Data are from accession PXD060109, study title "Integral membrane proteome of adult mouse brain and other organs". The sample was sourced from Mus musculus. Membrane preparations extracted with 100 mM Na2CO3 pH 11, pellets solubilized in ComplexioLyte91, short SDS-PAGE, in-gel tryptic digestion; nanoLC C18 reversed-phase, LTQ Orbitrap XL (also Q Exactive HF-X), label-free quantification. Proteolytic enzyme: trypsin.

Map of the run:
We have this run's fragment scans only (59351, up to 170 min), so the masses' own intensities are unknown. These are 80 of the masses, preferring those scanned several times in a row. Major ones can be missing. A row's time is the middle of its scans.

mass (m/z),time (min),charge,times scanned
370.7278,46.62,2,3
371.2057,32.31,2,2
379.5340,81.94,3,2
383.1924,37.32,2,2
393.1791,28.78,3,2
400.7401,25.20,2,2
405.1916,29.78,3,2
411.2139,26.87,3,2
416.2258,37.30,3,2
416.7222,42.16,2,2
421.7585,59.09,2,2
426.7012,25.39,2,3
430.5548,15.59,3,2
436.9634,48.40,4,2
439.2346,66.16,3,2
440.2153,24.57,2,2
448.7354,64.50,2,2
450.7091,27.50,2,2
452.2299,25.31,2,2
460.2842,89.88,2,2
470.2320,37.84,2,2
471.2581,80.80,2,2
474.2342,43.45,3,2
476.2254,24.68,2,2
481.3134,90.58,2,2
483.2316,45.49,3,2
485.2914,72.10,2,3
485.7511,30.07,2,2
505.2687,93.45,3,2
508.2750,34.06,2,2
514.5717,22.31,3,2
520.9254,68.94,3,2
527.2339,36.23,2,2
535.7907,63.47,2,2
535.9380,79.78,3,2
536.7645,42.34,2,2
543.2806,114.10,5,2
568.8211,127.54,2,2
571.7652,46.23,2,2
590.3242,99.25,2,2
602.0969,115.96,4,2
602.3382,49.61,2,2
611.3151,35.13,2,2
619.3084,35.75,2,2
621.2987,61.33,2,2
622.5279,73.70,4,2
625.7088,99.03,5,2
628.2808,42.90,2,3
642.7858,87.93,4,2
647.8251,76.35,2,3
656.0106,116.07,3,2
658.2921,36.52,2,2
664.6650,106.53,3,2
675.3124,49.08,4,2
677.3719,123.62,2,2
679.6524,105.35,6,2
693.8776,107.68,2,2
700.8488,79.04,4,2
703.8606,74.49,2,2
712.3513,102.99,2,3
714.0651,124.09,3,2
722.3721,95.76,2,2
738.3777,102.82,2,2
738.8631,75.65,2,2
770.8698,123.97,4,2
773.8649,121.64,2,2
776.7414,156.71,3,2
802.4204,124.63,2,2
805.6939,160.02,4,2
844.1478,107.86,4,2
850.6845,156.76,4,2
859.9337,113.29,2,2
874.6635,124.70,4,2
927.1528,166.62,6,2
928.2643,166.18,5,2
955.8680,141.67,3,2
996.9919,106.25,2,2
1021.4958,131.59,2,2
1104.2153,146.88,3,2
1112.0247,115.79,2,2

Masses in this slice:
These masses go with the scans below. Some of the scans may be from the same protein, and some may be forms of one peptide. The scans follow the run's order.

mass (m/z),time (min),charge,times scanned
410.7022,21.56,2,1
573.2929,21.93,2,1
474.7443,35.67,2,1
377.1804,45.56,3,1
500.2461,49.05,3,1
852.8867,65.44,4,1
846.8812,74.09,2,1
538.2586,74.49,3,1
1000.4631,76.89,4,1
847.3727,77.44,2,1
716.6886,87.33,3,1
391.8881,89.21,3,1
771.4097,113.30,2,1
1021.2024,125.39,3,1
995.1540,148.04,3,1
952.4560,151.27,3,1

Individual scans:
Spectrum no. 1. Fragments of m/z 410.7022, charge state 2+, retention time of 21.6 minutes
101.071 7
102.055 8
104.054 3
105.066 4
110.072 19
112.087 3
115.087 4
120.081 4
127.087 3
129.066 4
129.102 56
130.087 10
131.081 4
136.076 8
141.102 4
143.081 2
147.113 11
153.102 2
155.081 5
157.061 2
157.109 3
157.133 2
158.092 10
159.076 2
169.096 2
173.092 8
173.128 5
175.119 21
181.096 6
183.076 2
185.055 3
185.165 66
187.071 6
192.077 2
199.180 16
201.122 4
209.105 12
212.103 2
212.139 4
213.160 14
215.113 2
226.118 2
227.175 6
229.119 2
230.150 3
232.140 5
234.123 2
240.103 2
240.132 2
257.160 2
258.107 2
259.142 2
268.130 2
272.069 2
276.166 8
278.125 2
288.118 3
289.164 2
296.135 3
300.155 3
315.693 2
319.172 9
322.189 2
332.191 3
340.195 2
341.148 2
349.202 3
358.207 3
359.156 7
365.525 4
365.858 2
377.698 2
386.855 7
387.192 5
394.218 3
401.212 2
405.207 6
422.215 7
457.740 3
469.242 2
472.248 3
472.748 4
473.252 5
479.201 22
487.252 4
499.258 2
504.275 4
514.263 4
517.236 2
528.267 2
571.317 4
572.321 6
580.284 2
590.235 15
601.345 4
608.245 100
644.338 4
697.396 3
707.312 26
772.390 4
Sequence: LVEC(+57.02)SGR
P(correct): 0.99
Source protein: Integrin beta-2 (Itgb2, P11835)
Assignments: 102.055 [E immonium]; 112.087 [R-NH3 immonium]; 157.109 [y1-H2O]; 158.092 [y1-NH3]; 175.119 [y1]; 185.165 [a2]; 201.122 [int. VE-CO]; 213.160 [b2]; 215.113 [y2-NH3]; 229.119 [int. VE]; 232.140 [y2]; 240.103 [y4++]; 319.172 [y3]; 479.201 [y4]; 590.235 [y5-H2O]; 608.245 [y5]; 707.312 [y6]

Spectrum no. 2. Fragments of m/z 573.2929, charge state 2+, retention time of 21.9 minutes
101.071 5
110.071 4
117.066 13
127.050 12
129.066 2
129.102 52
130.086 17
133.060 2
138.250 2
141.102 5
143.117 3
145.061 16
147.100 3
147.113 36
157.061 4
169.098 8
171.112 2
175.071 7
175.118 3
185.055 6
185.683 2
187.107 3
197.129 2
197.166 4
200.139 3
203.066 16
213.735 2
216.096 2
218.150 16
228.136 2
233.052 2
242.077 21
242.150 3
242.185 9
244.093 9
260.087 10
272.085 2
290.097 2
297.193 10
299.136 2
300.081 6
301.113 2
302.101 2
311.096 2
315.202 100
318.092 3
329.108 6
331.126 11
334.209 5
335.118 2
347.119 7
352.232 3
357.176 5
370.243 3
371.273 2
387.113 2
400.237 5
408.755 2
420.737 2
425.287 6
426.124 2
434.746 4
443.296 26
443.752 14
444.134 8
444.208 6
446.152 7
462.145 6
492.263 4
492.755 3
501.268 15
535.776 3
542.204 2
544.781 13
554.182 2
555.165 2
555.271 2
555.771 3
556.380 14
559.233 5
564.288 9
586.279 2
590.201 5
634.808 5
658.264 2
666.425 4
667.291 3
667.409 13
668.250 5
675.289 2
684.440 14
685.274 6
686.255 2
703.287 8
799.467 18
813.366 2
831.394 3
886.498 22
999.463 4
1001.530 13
Sequence: GSDSDQLKPAK
P(correct): 0.99
Source protein: Electron transfer flavoprotein-ubiquinone oxidoreductase, mitochondrial (Etfdh, Q921G7)
Assignments: 101.071 [Q immonium]; 117.066 [a2]; 127.050 [b2-H2O]; 129.102 [y1-H2O]; 130.086 [y1-NH3]; 141.102 [int. PA-CO]; 145.061 [b2]; 147.113 [y1]; 169.098 [int. PA]; 175.071 [int. SD-CO]; 185.055 [int. SD-H2O]; 200.139 [y2-H2O]; 203.066 [int. SD]; 216.096 [int. DQ-CO]; 218.150 [y2]; 242.077 [b3-H2O]; 242.150 [int. QL]; 242.185 [int. LK]; 244.093 [int. DQ]; 260.087 [b3]; 272.085 [int. SDS-H2O]; 290.097 [int. SDS]; 297.193 [y3-H2O]; 300.081 [int. DSD-H2O]; 315.202 [y3]; 318.092 [int. DSD]; 329.108 [b4-H2O]; 331.126 [int. SDQ]; 334.209 [y6-NH3++]; 347.119 [b4]; 357.176 [int. DQL]; 370.243 [int. QLK]; 400.237 [y7++]; 425.287 [y4-H2O]; 434.746 [y8-H2O++]; 443.296 [y4]; 443.752 [y8++]; 444.134 [b5-H2O]; 444.208 [int. SDQL]; 446.152 [int. DSDQ]; 462.145 [b5]; 492.263 [y9-H2O++]; 492.755 [y9-NH3++]; 501.268 [y9++]; 535.776 [y10-H2O++]; 544.781 [y10++]; 556.380 [y5]; 564.288 [parent-H2O++]; 590.201 [b6]; 667.409 [y6-NH3]; 675.289 [a7]; 684.440 [y6]; 685.274 [b7-H2O]; 686.255 [b7-NH3]; 703.287 [b7]; 799.467 [y7]; 813.366 [b8-H2O]; 886.498 [y8]; 999.463 [b10]; 1001.530 [y9]

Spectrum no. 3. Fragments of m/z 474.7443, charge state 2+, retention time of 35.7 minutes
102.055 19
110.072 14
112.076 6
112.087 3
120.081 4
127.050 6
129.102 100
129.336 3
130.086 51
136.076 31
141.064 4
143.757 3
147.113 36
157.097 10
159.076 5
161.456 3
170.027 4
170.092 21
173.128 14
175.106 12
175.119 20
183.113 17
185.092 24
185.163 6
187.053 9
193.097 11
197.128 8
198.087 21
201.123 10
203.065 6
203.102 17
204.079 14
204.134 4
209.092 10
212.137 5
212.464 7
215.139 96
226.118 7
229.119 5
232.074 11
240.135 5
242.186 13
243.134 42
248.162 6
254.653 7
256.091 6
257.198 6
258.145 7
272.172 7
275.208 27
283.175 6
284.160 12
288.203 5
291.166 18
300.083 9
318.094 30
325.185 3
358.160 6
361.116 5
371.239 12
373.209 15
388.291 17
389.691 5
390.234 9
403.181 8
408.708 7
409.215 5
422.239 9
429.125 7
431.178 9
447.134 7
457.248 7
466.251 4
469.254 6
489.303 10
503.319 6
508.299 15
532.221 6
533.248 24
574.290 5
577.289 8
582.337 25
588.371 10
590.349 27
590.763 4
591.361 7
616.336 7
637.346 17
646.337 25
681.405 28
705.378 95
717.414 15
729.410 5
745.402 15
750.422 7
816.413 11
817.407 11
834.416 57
Sequence: no reliable match

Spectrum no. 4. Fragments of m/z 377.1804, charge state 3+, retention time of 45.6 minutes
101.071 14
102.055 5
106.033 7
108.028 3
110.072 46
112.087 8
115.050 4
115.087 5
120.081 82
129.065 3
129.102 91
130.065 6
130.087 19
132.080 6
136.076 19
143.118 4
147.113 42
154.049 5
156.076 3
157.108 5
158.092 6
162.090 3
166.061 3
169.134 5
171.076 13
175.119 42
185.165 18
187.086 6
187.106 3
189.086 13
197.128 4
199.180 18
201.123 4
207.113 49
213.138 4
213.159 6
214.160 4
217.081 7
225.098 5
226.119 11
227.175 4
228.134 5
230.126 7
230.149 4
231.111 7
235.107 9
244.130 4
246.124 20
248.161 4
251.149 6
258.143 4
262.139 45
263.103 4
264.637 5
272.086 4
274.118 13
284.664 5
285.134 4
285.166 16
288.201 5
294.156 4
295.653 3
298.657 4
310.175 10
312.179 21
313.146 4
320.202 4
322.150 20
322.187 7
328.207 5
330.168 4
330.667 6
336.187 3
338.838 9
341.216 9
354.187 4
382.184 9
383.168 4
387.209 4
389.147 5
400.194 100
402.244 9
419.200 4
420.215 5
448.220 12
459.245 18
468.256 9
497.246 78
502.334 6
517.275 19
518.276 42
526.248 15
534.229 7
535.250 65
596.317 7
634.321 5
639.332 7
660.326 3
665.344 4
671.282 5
Sequence: DFRDHFHR
P(correct): 0.99
Source protein: Protein disulfide-isomerase TMX3 (Tmx3, Q8BXZ1)
Assignments: 110.072 [H immonium]; 112.087 [R-NH3 immonium]; 120.081 [F immonium]; 157.108 [y1-H2O]; 158.092 [y1-NH3]; 175.119 [y1]; 230.126 [y3++]; 235.107 [a2]; 263.103 [b2]; 298.657 [y4++]; 312.179 [y2]; 338.838 [y7+++]; 419.200 [b3]; 459.245 [y3]; 534.229 [b4]; 596.317 [y4]; 671.282 [b5]
Likely co-fragmented peptide: RQDPVSWDK (3+, m/z 377.52): 147.113 [y1]; 262.139 [y2]; 285.166 [b2]; 400.194 [b3]; 448.220 [y3]; 497.246 [b4]; 535.250 [y4]; 634.321 [y5]

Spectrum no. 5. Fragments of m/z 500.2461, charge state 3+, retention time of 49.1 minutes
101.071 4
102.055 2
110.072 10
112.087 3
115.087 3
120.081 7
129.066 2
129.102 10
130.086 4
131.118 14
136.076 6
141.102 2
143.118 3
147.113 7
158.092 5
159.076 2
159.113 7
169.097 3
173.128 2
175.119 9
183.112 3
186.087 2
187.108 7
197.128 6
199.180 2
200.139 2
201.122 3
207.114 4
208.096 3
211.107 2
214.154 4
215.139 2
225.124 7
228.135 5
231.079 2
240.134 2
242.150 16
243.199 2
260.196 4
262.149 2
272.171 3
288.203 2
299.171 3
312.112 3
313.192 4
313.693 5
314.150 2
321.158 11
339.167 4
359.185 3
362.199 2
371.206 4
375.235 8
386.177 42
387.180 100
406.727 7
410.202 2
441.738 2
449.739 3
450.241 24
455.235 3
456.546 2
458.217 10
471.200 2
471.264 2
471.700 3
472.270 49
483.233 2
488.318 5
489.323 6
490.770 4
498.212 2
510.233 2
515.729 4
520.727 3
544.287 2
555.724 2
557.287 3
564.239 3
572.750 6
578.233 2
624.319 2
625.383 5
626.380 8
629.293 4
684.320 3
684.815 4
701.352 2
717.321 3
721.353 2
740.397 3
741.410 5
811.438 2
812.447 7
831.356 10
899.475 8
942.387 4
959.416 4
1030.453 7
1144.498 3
Sequence: LQINAQNC(+57.02)VHC(+71.04)K
P(correct): 0.90
Source protein: Electron transfer flavoprotein-ubiquinone oxidoreductase, mitochondrial (Etfdh, Q921G7)
Assignments: 101.071 [Q immonium]; 110.072 [H immonium]; 129.102 [y1-H2O]; 130.086 [y1-NH3]; 147.113 [y1]; 214.154 [a2]; 225.124 [b2-NH3]; 242.150 [b2]; 299.171 [int. INA]; 321.158 [y2]; 458.217 [y3]; 471.700 [y7-NH3++]; 515.729 [y8++]; 557.287 [y4]; 564.239 [y9-NH3++]; 572.750 [y9++]; 629.293 [y10++]; 684.815 [y11-NH3++]; 717.321 [y5]; 831.356 [y6]; 942.387 [y7-NH3]; 959.416 [y7]; 1030.453 [y8]; 1144.498 [y9]

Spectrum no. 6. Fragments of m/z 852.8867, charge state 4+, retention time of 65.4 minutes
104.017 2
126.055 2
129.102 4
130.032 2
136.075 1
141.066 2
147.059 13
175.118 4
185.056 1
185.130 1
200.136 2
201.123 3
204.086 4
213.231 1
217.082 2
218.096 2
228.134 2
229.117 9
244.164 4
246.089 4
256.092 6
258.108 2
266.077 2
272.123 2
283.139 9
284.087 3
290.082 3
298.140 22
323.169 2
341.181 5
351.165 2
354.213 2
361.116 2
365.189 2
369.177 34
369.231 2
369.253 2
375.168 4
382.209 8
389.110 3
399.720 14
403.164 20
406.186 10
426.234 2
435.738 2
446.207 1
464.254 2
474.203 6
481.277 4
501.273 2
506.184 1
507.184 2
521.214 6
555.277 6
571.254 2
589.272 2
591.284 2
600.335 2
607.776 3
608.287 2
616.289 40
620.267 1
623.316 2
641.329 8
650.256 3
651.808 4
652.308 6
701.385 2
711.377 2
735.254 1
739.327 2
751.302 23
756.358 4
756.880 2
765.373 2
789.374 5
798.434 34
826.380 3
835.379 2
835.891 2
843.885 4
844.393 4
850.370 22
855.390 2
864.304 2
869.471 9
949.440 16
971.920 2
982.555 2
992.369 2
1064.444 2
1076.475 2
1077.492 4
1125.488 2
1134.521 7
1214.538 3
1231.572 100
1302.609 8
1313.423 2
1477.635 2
Sequence: SEM(+15.99)ENQEQIEESKEQESSSGGSLAPTVQEPK
P(correct): 0.90
Source protein: Protein disulfide-isomerase TMX3 (Tmx3, Q8BXZ1)
Assignments: 129.102 [y1-H2O]; 217.082 [b2]; 244.164 [y2]; 399.720 [y7++]; 426.234 [y8-H2O++]; 600.335 [y5]; 701.385 [y6]; 735.254 [b6]; 798.434 [y7]; 864.304 [b7]; 869.471 [y8]; 982.555 [y9]; 992.369 [b8]

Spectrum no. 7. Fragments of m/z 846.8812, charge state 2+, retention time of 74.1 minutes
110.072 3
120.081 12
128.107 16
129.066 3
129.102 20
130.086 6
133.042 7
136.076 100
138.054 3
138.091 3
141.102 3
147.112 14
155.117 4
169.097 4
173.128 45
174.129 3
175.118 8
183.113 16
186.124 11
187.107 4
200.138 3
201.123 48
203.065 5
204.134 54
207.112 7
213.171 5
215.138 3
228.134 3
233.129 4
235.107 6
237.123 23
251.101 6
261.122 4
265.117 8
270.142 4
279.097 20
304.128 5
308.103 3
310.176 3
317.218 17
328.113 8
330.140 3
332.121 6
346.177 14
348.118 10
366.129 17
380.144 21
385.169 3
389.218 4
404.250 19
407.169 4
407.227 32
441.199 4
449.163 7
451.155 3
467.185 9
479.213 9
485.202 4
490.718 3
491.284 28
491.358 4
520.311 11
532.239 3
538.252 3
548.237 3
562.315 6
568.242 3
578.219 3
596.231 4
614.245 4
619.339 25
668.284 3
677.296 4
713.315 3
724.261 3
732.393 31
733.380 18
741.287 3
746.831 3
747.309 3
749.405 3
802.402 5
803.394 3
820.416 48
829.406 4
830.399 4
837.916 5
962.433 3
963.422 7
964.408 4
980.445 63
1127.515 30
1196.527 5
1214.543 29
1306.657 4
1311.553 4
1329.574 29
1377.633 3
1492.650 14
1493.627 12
Sequence: VTYDSFC(+57.02)SNGASSIGK
P(correct): 0.99
Source protein: Integrin beta-2 (Itgb2, P11835)
Assignments: 120.081 [F immonium]; 129.066 [int. GA]; 129.102 [y1-H2O]; 130.086 [y1-NH3]; 133.042 [C(cam) immonium]; 136.076 [Y immonium]; 147.112 [y1]; 173.128 [a2]; 174.129 [a2 isotope]; 183.113 [b2-H2O]; 186.124 [y2-H2O]; 187.107 [y2-NH3]; 201.123 [b2]; 203.065 [int. DS]; 204.134 [y2]; 207.112 [int. SF-CO]; 235.107 [int. SF]; 237.123 [int. TY-CO]; 251.101 [int. YD-CO]; 265.117 [int. TY]; 279.097 [int. YD]; 317.218 [y3]; 330.140 [int. SNGA]; 346.177 [b3-H2O]; 348.118 [int. YDS-H2O]; 366.129 [int. YDS]; 380.144 [int. TYD]; 404.250 [y4]; 479.213 [b4]; 491.284 [y5]; 548.237 [b5-H2O]; 562.315 [y6]; 619.339 [y7]; 713.315 [b6]; 733.380 [y8]; 746.831 [y14++]; 802.402 [y9-H2O]; 803.394 [y9-NH3]; 820.416 [y9]; 962.433 [y10-H2O]; 963.422 [y10-NH3]; 980.445 [y10]; 1127.515 [y11]; 1196.527 [y12-H2O]; 1214.543 [y12]; 1311.553 [y13-H2O]; 1329.574 [y13]; 1492.650 [y14]

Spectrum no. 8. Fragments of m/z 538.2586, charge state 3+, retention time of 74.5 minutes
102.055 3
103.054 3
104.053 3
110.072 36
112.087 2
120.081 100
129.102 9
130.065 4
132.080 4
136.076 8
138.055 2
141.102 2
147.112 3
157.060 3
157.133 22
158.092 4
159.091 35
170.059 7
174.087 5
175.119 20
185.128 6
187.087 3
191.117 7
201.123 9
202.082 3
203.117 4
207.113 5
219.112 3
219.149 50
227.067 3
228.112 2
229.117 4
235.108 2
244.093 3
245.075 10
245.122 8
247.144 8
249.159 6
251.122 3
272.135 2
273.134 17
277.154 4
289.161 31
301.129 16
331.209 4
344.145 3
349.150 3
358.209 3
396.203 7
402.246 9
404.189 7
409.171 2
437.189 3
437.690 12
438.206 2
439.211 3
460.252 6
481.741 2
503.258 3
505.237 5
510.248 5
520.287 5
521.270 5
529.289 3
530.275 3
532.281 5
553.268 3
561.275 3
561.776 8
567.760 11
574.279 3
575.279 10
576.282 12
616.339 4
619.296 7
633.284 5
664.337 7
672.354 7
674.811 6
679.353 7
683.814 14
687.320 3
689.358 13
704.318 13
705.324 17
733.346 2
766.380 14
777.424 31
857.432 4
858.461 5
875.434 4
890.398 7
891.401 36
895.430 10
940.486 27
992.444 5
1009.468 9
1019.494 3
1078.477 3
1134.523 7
Sequence: FVEDLNESFKDNR
P(correct): 0.99
Source protein: Protein disulfide-isomerase TMX3 (Tmx3, Q8BXZ1)
Assignments: 102.055 [E immonium]; 112.087 [R-NH3 immonium]; 120.081 [F immonium]; 158.092 [y1-NH3]; 175.119 [y1]; 219.149 [a2]; 247.144 [b2]; 272.135 [y2-NH3]; 289.161 [y2]; 344.145 [int. VED]; 404.189 [y3]; 439.211 [y7-H2O++]; 505.237 [y8++]; 532.281 [y4]; 553.268 [y9-NH3++]; 561.776 [y9++]; 619.296 [y10++]; 674.811 [y11-H2O++]; 679.353 [y5]; 683.814 [y11++]; 733.346 [y12++]; 766.380 [y6]; 895.430 [y7]; 992.444 [y8-NH3]; 1009.468 [y8]

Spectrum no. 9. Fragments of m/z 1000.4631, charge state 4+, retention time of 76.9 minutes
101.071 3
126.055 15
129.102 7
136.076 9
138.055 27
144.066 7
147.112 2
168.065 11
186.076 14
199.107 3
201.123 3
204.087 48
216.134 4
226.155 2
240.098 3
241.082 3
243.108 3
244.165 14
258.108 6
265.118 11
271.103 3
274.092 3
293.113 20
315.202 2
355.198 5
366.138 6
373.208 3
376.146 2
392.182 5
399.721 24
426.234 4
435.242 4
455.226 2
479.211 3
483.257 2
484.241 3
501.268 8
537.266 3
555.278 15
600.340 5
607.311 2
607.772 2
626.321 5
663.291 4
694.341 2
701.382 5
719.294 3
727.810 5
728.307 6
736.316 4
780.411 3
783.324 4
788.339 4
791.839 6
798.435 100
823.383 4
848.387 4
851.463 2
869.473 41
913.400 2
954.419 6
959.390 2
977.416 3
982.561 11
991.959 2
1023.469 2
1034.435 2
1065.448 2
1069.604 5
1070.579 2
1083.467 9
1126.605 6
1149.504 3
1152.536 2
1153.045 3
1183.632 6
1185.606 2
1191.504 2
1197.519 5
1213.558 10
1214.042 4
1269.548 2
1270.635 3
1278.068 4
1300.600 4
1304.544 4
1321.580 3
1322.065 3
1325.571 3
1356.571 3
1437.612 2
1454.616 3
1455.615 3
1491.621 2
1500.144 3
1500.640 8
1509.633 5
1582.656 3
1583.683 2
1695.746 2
Relative to scan 6, the neutral mass is about 590.31 Da heavier. Shared peaks include that scan's y2, y5, y6, y7, y7++, y8 and y9. Moved by the same mass: scan 6's b6 to 1325.571 (b11 here), b7 to 1454.616 (b12 here), b8 to 1582.656 (b13 here).
Sequence: YEVSKSEMENQEQIEESKEQESSSGGSLAPTVQEPK
P(correct): 0.99
Source protein: Protein disulfide-isomerase TMX3 (Tmx3, Q8BXZ1)
Assignments: 101.071 [Q immonium]; 129.102 [y1-H2O]; 136.076 [Y immonium]; 147.112 [y1]; 199.107 [int. PT]; 201.123 [int. SL]; 216.134 [int. SK]; 226.155 [y2-H2O]; 240.098 [int. QE-H2O]; 243.108 [int. NQ]; 244.165 [y2]; 258.108 [int. QE]; 265.118 [a2]; 293.113 [b2]; 315.202 [int. VSK]; 355.198 [y3-H2O]; 373.208 [y3]; 392.182 [b3]; 399.721 [y7++]; 426.234 [y8-H2O++]; 435.242 [y8++]; 479.211 [b4]; 483.257 [y4-H2O]; 484.241 [y4-NH3]; 501.268 [y4]; 555.278 [int. PTVQE]; 600.340 [y5]; 607.311 [b5]; 663.291 [b11++]; 694.341 [b6]; 701.382 [y6]; 719.294 [b12-NH3++]; 727.810 [b12++]; 728.307 [b12++ isotope]; 780.411 [y7-H2O]; 783.324 [b13-NH3++]; 791.839 [b13++]; 798.435 [y7]; 823.383 [b7]; 848.387 [b14++]; 851.463 [y8-H2O]; 869.473 [y8]; 954.419 [b8]; 977.416 [b16++]; 982.561 [y9]; 1065.448 [b9-H2O]; 1069.604 [y10]; 1083.467 [b9]; 1126.605 [y11]; 1149.504 [b19++]; 1152.536 [y22++]; 1153.045 [y22++ isotope]; 1183.632 [y12]; 1197.519 [b10]; 1213.558 [b20++]; 1269.548 [b21-NH3++]; 1278.068 [b21++]; 1321.580 [b22++]; 1325.571 [b11]; 1356.571 [b23-NH3++]; 1437.612 [b12-NH3]; 1454.616 [b12]; 1455.615 [b12 isotope]; 1500.144 [b27-H2O++]; 1500.640 [b27-NH3++]; 1582.656 [b13]; 1695.746 [b14]

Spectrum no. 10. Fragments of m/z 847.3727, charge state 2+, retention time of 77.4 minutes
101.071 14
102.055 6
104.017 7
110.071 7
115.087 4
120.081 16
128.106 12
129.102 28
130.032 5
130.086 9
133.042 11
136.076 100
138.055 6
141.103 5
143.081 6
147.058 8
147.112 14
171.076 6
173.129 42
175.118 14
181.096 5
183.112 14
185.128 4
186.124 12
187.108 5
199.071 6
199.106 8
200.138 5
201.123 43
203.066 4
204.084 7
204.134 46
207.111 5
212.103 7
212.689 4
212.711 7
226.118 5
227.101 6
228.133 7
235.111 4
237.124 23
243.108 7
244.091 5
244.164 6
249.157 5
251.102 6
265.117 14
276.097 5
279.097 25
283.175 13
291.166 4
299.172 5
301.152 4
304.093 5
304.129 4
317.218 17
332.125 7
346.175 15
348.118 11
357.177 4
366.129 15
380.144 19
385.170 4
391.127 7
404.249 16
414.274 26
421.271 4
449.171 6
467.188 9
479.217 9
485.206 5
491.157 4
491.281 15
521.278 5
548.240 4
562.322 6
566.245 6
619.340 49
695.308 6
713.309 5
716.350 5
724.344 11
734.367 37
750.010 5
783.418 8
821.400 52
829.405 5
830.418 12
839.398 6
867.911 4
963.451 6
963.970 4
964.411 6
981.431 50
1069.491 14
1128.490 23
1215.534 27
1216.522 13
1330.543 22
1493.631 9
Against scan 7, this peptide measures about 0.98 Da heavier. Shared peaks include that scan's b6, y1, y2, y3, y4, y5, y6 and y7. Moved by the same mass: that scan's y8 to 734.367, y9 to 821.400, y10 to 981.431, y11 to 1128.490, y12 to 1215.534.
Sequence: VTYDSFC(+57.02)SN(+0.98)GASSIGK
P(correct): 0.99
Source protein: Integrin beta-2 (Itgb2, P11835)
Assignments: 120.081 [F immonium]; 129.102 [y1-H2O]; 130.086 [y1-NH3]; 133.042 [C(cam) immonium]; 136.076 [Y immonium]; 147.112 [y1]; 173.129 [a2]; 183.112 [b2-H2O]; 186.124 [y2-H2O]; 187.108 [y2-NH3]; 201.123 [b2]; 203.066 [int. DS]; 204.134 [y2]; 237.124 [int. TY-CO]; 244.091 [int. N(+0.98)GA]; 251.102 [int. YD-CO]; 265.117 [int. TY]; 279.097 [int. YD]; 317.218 [y3]; 346.175 [b3-H2O]; 348.118 [int. YDS-H2O]; 366.129 [int. YDS]; 380.144 [int. TYD]; 404.249 [y4]; 479.217 [b4]; 491.281 [y5]; 548.240 [b5-H2O]; 562.322 [y6]; 566.245 [b5]; 619.340 [y7]; 695.308 [b6-H2O]; 713.309 [b6]; 716.350 [y8-H2O]; 734.367 [y8]; 821.400 [y9]; 964.411 [y10-NH3]; 981.431 [y10]; 1128.490 [y11]; 1215.534 [y12]; 1330.543 [y13]; 1493.631 [y14]

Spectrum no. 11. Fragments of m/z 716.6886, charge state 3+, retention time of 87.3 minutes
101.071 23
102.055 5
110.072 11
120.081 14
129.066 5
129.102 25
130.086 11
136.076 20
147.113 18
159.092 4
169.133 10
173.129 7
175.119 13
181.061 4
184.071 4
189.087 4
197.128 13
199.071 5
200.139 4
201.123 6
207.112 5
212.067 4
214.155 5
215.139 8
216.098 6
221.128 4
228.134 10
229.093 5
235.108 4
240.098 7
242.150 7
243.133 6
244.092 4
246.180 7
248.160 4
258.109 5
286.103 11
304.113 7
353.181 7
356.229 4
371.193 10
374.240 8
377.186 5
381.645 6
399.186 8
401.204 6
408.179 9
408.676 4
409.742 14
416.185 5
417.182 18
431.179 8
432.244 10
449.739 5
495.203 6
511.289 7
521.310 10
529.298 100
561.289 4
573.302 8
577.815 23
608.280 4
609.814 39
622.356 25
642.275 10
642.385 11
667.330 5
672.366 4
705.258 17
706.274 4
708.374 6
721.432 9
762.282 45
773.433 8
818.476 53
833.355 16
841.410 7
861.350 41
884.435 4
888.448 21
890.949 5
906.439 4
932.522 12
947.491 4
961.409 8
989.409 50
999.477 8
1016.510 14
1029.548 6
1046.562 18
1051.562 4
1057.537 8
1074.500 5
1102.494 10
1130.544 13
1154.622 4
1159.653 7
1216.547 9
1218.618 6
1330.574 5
Sequence: SRGDC(+71.04)DGVQINNPVTFQVK
P(correct): 0.70
Could also be: another sequence or form - 0.30
Source protein: Integrin beta-2 (Itgb2, P11835), if the peptide is right
Assignments: 101.071 [Q immonium]; 120.081 [F immonium]; 129.102 [y1-H2O]; 130.086 [y1-NH3]; 147.113 [y1]; 246.180 [y2]; 356.229 [y3-H2O]; 374.240 [y3]; 381.645 [b7++]; 409.742 [y7++]; 416.185 [b4]; 431.179 [b8++]; 495.203 [b9++]; 521.310 [y4]; 573.302 [int. PVTFQ]; 622.356 [y5]; 705.258 [b6]; 762.282 [b7]; 818.476 [y7]; 833.355 [a8]; 861.350 [b8]; 932.522 [y8]; 961.409 [a9]; 989.409 [b9]; 1046.562 [y9]; 1074.500 [a10]; 1102.494 [b10]; 1159.653 [y10]; 1216.547 [b11]; 1330.574 [b12]

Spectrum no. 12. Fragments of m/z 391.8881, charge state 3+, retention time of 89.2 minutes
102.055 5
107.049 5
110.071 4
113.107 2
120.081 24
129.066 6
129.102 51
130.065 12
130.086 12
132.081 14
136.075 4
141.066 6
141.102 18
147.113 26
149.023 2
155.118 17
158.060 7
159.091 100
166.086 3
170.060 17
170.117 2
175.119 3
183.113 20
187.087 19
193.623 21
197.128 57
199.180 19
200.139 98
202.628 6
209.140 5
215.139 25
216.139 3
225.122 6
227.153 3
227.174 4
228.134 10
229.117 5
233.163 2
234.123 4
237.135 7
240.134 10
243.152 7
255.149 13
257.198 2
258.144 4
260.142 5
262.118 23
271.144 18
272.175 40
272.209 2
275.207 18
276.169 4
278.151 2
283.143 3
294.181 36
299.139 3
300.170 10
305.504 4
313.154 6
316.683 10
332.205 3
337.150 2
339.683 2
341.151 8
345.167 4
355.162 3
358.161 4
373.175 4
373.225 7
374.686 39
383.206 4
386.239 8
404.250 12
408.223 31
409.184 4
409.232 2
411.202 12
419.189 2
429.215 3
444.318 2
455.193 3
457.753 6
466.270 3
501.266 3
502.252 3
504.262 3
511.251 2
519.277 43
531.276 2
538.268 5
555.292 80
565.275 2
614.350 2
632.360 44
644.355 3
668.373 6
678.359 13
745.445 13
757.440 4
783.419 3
Sequence: ELWIIDEKK
P(correct): 0.99
Source protein: Electron transfer flavoprotein-ubiquinone oxidoreductase, mitochondrial (Etfdh, Q921G7)
Assignments: 102.055 [a1]; 129.102 [y1-H2O]; 130.086 [y1-NH3]; 147.113 [y1]; 159.091 [W immonium]; 193.623 [y3-H2O++]; 202.628 [y3++]; 215.139 [a2]; 225.122 [b2-H2O]; 257.198 [y2-H2O]; 260.142 [y4++]; 275.207 [y2]; 316.683 [y5++]; 358.161 [int. IDE]; 373.225 [y6++]; 386.239 [y3-H2O]; 404.250 [y3]; 411.202 [b3-H2O]; 429.215 [b3]; 457.753 [y7-NH3++]; 466.270 [y7++]; 501.266 [y4-H2O]; 502.252 [y4-NH3]; 519.277 [y4]; 614.350 [y5-H2O]; 632.360 [y5]; 745.445 [y6]

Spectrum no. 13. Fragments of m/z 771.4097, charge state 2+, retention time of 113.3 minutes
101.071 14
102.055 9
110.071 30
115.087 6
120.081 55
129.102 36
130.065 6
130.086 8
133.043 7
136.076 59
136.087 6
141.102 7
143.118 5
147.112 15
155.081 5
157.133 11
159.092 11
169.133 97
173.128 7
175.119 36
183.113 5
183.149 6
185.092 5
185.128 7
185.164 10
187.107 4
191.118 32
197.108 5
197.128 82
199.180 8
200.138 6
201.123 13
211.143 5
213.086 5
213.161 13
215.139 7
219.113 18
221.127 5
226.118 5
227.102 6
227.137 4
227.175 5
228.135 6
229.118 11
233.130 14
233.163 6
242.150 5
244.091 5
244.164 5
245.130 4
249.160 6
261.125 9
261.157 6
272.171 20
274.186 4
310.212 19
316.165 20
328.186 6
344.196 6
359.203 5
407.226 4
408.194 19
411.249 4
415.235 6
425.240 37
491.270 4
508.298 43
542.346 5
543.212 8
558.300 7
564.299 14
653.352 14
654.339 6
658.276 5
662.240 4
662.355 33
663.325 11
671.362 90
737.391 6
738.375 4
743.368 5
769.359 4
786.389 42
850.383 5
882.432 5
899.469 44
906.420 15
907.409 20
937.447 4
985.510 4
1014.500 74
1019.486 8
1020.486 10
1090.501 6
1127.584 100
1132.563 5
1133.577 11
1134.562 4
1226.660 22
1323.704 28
Sequence: AFPVLDIDYPHVR
P(correct): 0.99
Source protein: Sodium/hydrogen exchanger 1 (Slc9a1, Q61165)
Assignments: 110.071 [H immonium]; 120.081 [F immonium]; 136.076 [Y immonium]; 169.133 [int. PV-CO]; 175.119 [y1]; 185.164 [int. VL-CO]; 191.118 [a2]; 197.128 [int. PV]; 201.123 [int. LD-CO]; 213.161 [int. VL]; 219.113 [b2]; 229.118 [int. LD]; 233.130 [int. YP-CO]; 245.130 [int. FP]; 261.125 [int. YP]; 274.186 [y2]; 310.212 [int. PVL]; 316.165 [b3]; 328.186 [int. VLD]; 344.196 [int. FPV]; 411.249 [y3]; 415.235 [b4]; 425.240 [int. PVLD]; 491.270 [y4-NH3]; 508.298 [y4]; 564.299 [y9++]; 653.352 [y11-H2O++]; 654.339 [y5-NH3]; 662.355 [y11++]; 671.362 [y5]; 769.359 [y6-NH3]; 786.389 [y6]; 899.469 [y7]; 1014.500 [y8]; 1127.584 [y9]; 1226.660 [y10]; 1323.704 [y11]

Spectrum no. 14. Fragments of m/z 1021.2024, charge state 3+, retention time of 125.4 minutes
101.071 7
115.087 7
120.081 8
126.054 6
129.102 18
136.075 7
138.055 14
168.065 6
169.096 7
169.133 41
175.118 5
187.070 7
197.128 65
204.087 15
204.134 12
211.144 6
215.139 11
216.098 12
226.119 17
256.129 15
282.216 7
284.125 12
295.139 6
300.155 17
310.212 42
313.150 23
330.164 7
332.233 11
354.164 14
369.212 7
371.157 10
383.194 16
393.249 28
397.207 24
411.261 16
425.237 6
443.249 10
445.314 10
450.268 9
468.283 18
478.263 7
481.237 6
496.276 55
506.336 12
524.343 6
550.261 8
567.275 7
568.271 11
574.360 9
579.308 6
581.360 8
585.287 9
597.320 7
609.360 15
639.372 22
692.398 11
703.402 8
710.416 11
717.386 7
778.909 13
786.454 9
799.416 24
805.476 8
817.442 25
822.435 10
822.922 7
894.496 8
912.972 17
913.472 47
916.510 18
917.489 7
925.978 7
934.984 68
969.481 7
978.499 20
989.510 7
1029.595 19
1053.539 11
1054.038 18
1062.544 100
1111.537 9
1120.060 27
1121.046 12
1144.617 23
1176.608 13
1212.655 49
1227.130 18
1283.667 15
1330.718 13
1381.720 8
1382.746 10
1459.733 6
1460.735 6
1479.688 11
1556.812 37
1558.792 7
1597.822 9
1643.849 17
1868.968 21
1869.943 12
Sequence: ADLPVITIDPASPQSPESVDLVNEELKGK
P(correct): 0.99
Source protein: Sodium/hydrogen exchanger 1 (Slc9a1, Q61165)
Assignments: 101.071 [Q immonium]; 129.102 [y1-H2O]; 169.096 [int. PA]; 169.133 [int. PV-CO]; 187.070 [b2]; 197.128 [int. PV]; 204.134 [y2]; 211.144 [int. LP]; 215.139 [int. IT]; 216.098 [int. QS]; 226.119 [int. PQ]; 256.129 [int. PAS]; 284.125 [int. DPA]; 295.139 [int. SPQ-H2O]; 300.155 [b3]; 310.212 [int. LPV]; 313.150 [int. SPQ]; 330.164 [int. TID]; 332.233 [y3]; 369.212 [a4]; 371.157 [int. DPAS]; 397.207 [b4]; 411.261 [int. PVIT]; 425.237 [int. DLPV]; 443.249 [int. ITID]; 445.314 [y4]; 468.283 [a5]; 478.263 [b5-H2O]; 481.237 [int. PASPQ]; 496.276 [b5]; 524.343 [int. PVITI]; 568.271 [int. PASPQS]; 574.360 [y5]; 609.360 [b6]; 639.372 [int. PVITID]; 692.398 [b7-H2O]; 703.402 [y6]; 710.416 [b7]; 778.909 [y14++]; 805.476 [b8-H2O]; 817.442 [y7]; 822.435 [y15++]; 916.510 [y8]; 925.978 [y17-H2O++]; 934.984 [y17++]; 969.481 [y18-H2O++]; 978.499 [y18++]; 1029.595 [y9]; 1053.539 [y20-H2O++]; 1054.038 [y20-NH3++]; 1062.544 [y20++]; 1111.537 [y21-NH3++]; 1120.060 [y21++]; 1144.617 [y10]; 1176.608 [y22++]; 1227.130 [y23++]; 1283.667 [y24++]; 1330.718 [y12]; 1381.720 [y26++]; 1556.812 [y14]; 1643.849 [y15]; 1868.968 [y17]

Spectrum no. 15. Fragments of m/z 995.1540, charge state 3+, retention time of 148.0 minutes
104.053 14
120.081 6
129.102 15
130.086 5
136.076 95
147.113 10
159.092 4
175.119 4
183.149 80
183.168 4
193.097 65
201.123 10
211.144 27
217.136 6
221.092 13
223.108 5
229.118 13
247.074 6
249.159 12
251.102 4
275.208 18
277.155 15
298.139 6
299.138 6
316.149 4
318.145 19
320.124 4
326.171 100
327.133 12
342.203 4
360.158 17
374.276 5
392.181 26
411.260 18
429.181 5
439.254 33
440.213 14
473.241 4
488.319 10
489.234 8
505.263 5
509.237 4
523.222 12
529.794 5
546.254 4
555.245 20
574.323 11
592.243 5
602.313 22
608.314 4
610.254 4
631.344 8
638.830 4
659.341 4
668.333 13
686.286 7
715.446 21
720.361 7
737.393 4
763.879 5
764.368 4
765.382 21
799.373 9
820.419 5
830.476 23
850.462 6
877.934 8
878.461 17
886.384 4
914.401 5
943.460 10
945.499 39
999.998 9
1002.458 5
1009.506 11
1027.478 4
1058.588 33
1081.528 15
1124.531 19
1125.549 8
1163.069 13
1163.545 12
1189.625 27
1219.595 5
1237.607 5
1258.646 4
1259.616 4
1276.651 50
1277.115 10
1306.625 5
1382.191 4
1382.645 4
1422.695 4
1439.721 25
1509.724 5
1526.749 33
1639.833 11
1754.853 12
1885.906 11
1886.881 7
Sequence: GYPIDLYYLMDLSYSMLDDLNNVKK
P(correct): 0.99
Source protein: Integrin beta-2 (Itgb2, P11835)
Assignments: 104.053 [M immonium]; 129.102 [y1-H2O]; 130.086 [y1-NH3]; 136.076 [Y immonium]; 147.113 [y1]; 183.149 [int. PI-CO]; 193.097 [a2]; 201.123 [int. LS]; 211.144 [int. PI]; 221.092 [b2]; 223.108 [int. SY-CO]; 229.118 [int. ID]; 247.074 [int. MD]; 249.159 [int. LY-CO]; 251.102 [int. SY]; 275.208 [y2]; 277.155 [int. LY]; 298.139 [int. DLS-H2O]; 299.138 [int. YY-CO]; 316.149 [int. DLS]; 318.145 [b3]; 326.171 [int. PID]; 327.133 [int. YY]; 342.203 [int. IDL]; 360.158 [int. LMD]; 374.276 [y3]; 392.181 [int. DLY]; 439.254 [int. PIDL]; 473.241 [int. LMDL]; 488.319 [y4]; 489.234 [int. YPID]; 505.263 [int. IDLY]; 523.222 [int. YLMD]; 529.794 [y9++]; 546.254 [b5]; 555.245 [int. DLYY]; 631.344 [a6]; 638.830 [y11++]; 659.341 [b6]; 715.446 [y6]; 720.361 [y12++]; 763.879 [y13++]; 765.382 [int. PIDLYY]; 820.419 [y14++]; 830.476 [y7]; 877.934 [y15++]; 943.460 [y16++]; 945.499 [y8]; 999.998 [y17++]; 1058.588 [y9]; 1081.528 [y18++]; 1163.069 [y19++]; 1189.625 [y10]; 1219.595 [y20++]; 1258.646 [y11-H2O]; 1276.651 [y11]; 1277.115 [y21++]; 1382.191 [y23++]; 1422.695 [y12-NH3]; 1439.721 [y12]; 1509.724 [y13-NH3]; 1526.749 [y13]; 1639.833 [y14]; 1754.853 [y15]; 1885.906 [y16]

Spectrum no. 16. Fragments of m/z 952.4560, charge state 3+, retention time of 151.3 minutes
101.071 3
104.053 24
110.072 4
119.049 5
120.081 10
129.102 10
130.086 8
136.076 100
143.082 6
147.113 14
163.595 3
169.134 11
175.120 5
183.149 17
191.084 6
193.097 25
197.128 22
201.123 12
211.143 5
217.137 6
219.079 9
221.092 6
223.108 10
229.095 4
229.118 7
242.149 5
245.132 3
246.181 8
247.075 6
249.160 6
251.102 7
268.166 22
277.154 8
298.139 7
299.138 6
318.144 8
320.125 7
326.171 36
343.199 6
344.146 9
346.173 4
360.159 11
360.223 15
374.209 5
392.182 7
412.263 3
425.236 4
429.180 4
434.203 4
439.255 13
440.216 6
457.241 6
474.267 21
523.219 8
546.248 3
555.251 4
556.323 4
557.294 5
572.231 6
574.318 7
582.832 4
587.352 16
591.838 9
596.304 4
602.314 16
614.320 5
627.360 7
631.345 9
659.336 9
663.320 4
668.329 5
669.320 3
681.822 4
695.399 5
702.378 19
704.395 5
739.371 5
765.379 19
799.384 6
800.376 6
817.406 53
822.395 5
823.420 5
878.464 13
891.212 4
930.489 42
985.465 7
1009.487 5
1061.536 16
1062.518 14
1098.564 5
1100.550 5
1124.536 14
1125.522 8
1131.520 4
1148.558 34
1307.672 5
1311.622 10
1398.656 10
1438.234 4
Compared with scan 15, the neutral mass is about 128.09 Da lighter. Recurring here: that scan's b2, b3, b5, b6 and y1. Shifted by that mass: scan 15's y3 to 246.181 (y2 here), y4 to 360.223 (y3 here), y6 to 587.352 (y5 here), y7 to 702.378 (y6 here), y8 to 817.406 (y7 here).
Sequence: GYPIDLYYLMDLSYSMLDDLNNVK
P(correct): 0.99
Source protein: Integrin beta-2 (Itgb2, P11835)
Assignments: 104.053 [M immonium]; 129.102 [y1-H2O]; 130.086 [y1-NH3]; 136.076 [Y immonium]; 147.113 [y1]; 183.149 [int. PI-CO]; 191.084 [int. SM-CO]; 193.097 [a2]; 201.123 [int. LS]; 211.143 [int. PI]; 217.137 [int. LM-CO]; 219.079 [int. SM]; 221.092 [b2]; 223.108 [int. SY-CO]; 229.095 [int. NN]; 229.118 [int. ID]; 245.132 [int. LM]; 246.181 [y2]; 247.075 [int. MD]; 249.160 [int. LY-CO]; 251.102 [int. SY]; 277.154 [int. LY]; 318.144 [b3]; 326.171 [int. PID]; 343.199 [y3-NH3]; 344.146 [int. LDD]; 360.159 [int. LMD]; 360.223 [y3]; 374.209 [int. YPI]; 392.182 [int. DLY]; 439.255 [int. PIDL]; 440.216 [int. LYY]; 457.241 [y4-NH3]; 474.267 [y4]; 523.219 [int. YLMD]; 546.248 [b5]; 587.352 [y5]; 602.314 [int. PIDLY]; 631.345 [a6]; 659.336 [b6]; 702.378 [y6]; 765.379 [int. PIDLYY]; 800.376 [y7-NH3]; 817.406 [y7]; 822.395 [b7]; 930.489 [y8]; 985.465 [b8]; 1061.536 [y9]; 1148.558 [y10]; 1311.622 [y11]; 1398.656 [y12]

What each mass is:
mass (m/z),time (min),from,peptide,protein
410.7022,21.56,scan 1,LVEC(+57.02)SGR,Itgb2
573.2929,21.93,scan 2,GSDSDQLKPAK,Etfdh
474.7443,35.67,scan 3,not assigned,-
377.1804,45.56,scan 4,DFRDHFHR,Tmx3
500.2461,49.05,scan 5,LQINAQNC(+57.02)VHC(+71.04)K,Etfdh
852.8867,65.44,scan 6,SEM(+15.99)ENQEQIEESKEQESSSGGSLAPTVQEPK,Tmx3
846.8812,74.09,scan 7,VTYDSFC(+57.02)SNGASSIGK,Itgb2
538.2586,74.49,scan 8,FVEDLNESFKDNR,Tmx3
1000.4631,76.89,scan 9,YEVSKSEMENQEQIEESKEQESSSGGSLAPTVQEPK,Tmx3
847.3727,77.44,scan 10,VTYDSFC(+57.02)SN(+0.98)GASSIGK,Itgb2
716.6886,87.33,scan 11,SRGDC(+71.04)DGVQINNPVTFQVK (uncertain),"Itgb2, if the peptide is right"
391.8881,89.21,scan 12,ELWIIDEKK,Etfdh
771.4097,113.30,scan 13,AFPVLDIDYPHVR,Slc9a1
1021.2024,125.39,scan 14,ADLPVITIDPASPQSPESVDLVNEELKGK,Slc9a1
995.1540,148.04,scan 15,GYPIDLYYLMDLSYSMLDDLNNVKK,Itgb2
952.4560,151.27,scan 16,GYPIDLYYLMDLSYSMLDDLNNVK,Itgb2

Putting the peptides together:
- Scans 1, 7, 10, 15 and 16: 4 peptides of Integrin beta-2 (Itgb2, P11835). These scans cover residues 125-149, 381-396 and 588-594 of its 771 residues. Scan 11 may belong here too.
- Scans 2, 5 and 12: 3 peptides of Electron transfer flavoprotein-ubiquinone oxidoreductase, mitochondrial (Etfdh, Q921G7). These scans cover residues 276-284, 489-499 and 578-589 of its 616 residues.
- Scans 4, 6, 8 and 9: 4 peptides of Protein disulfide-isomerase TMX3 (Tmx3, Q8BXZ1). These scans cover residues 30-42, 279-286 and 413-448 of its 456 residues.
- Scans 13 and 14: 2 peptides of Sodium/hydrogen exchanger 1 (Slc9a1, Q61165). These scans cover residues 92-104 and 716-744 of its 820 residues.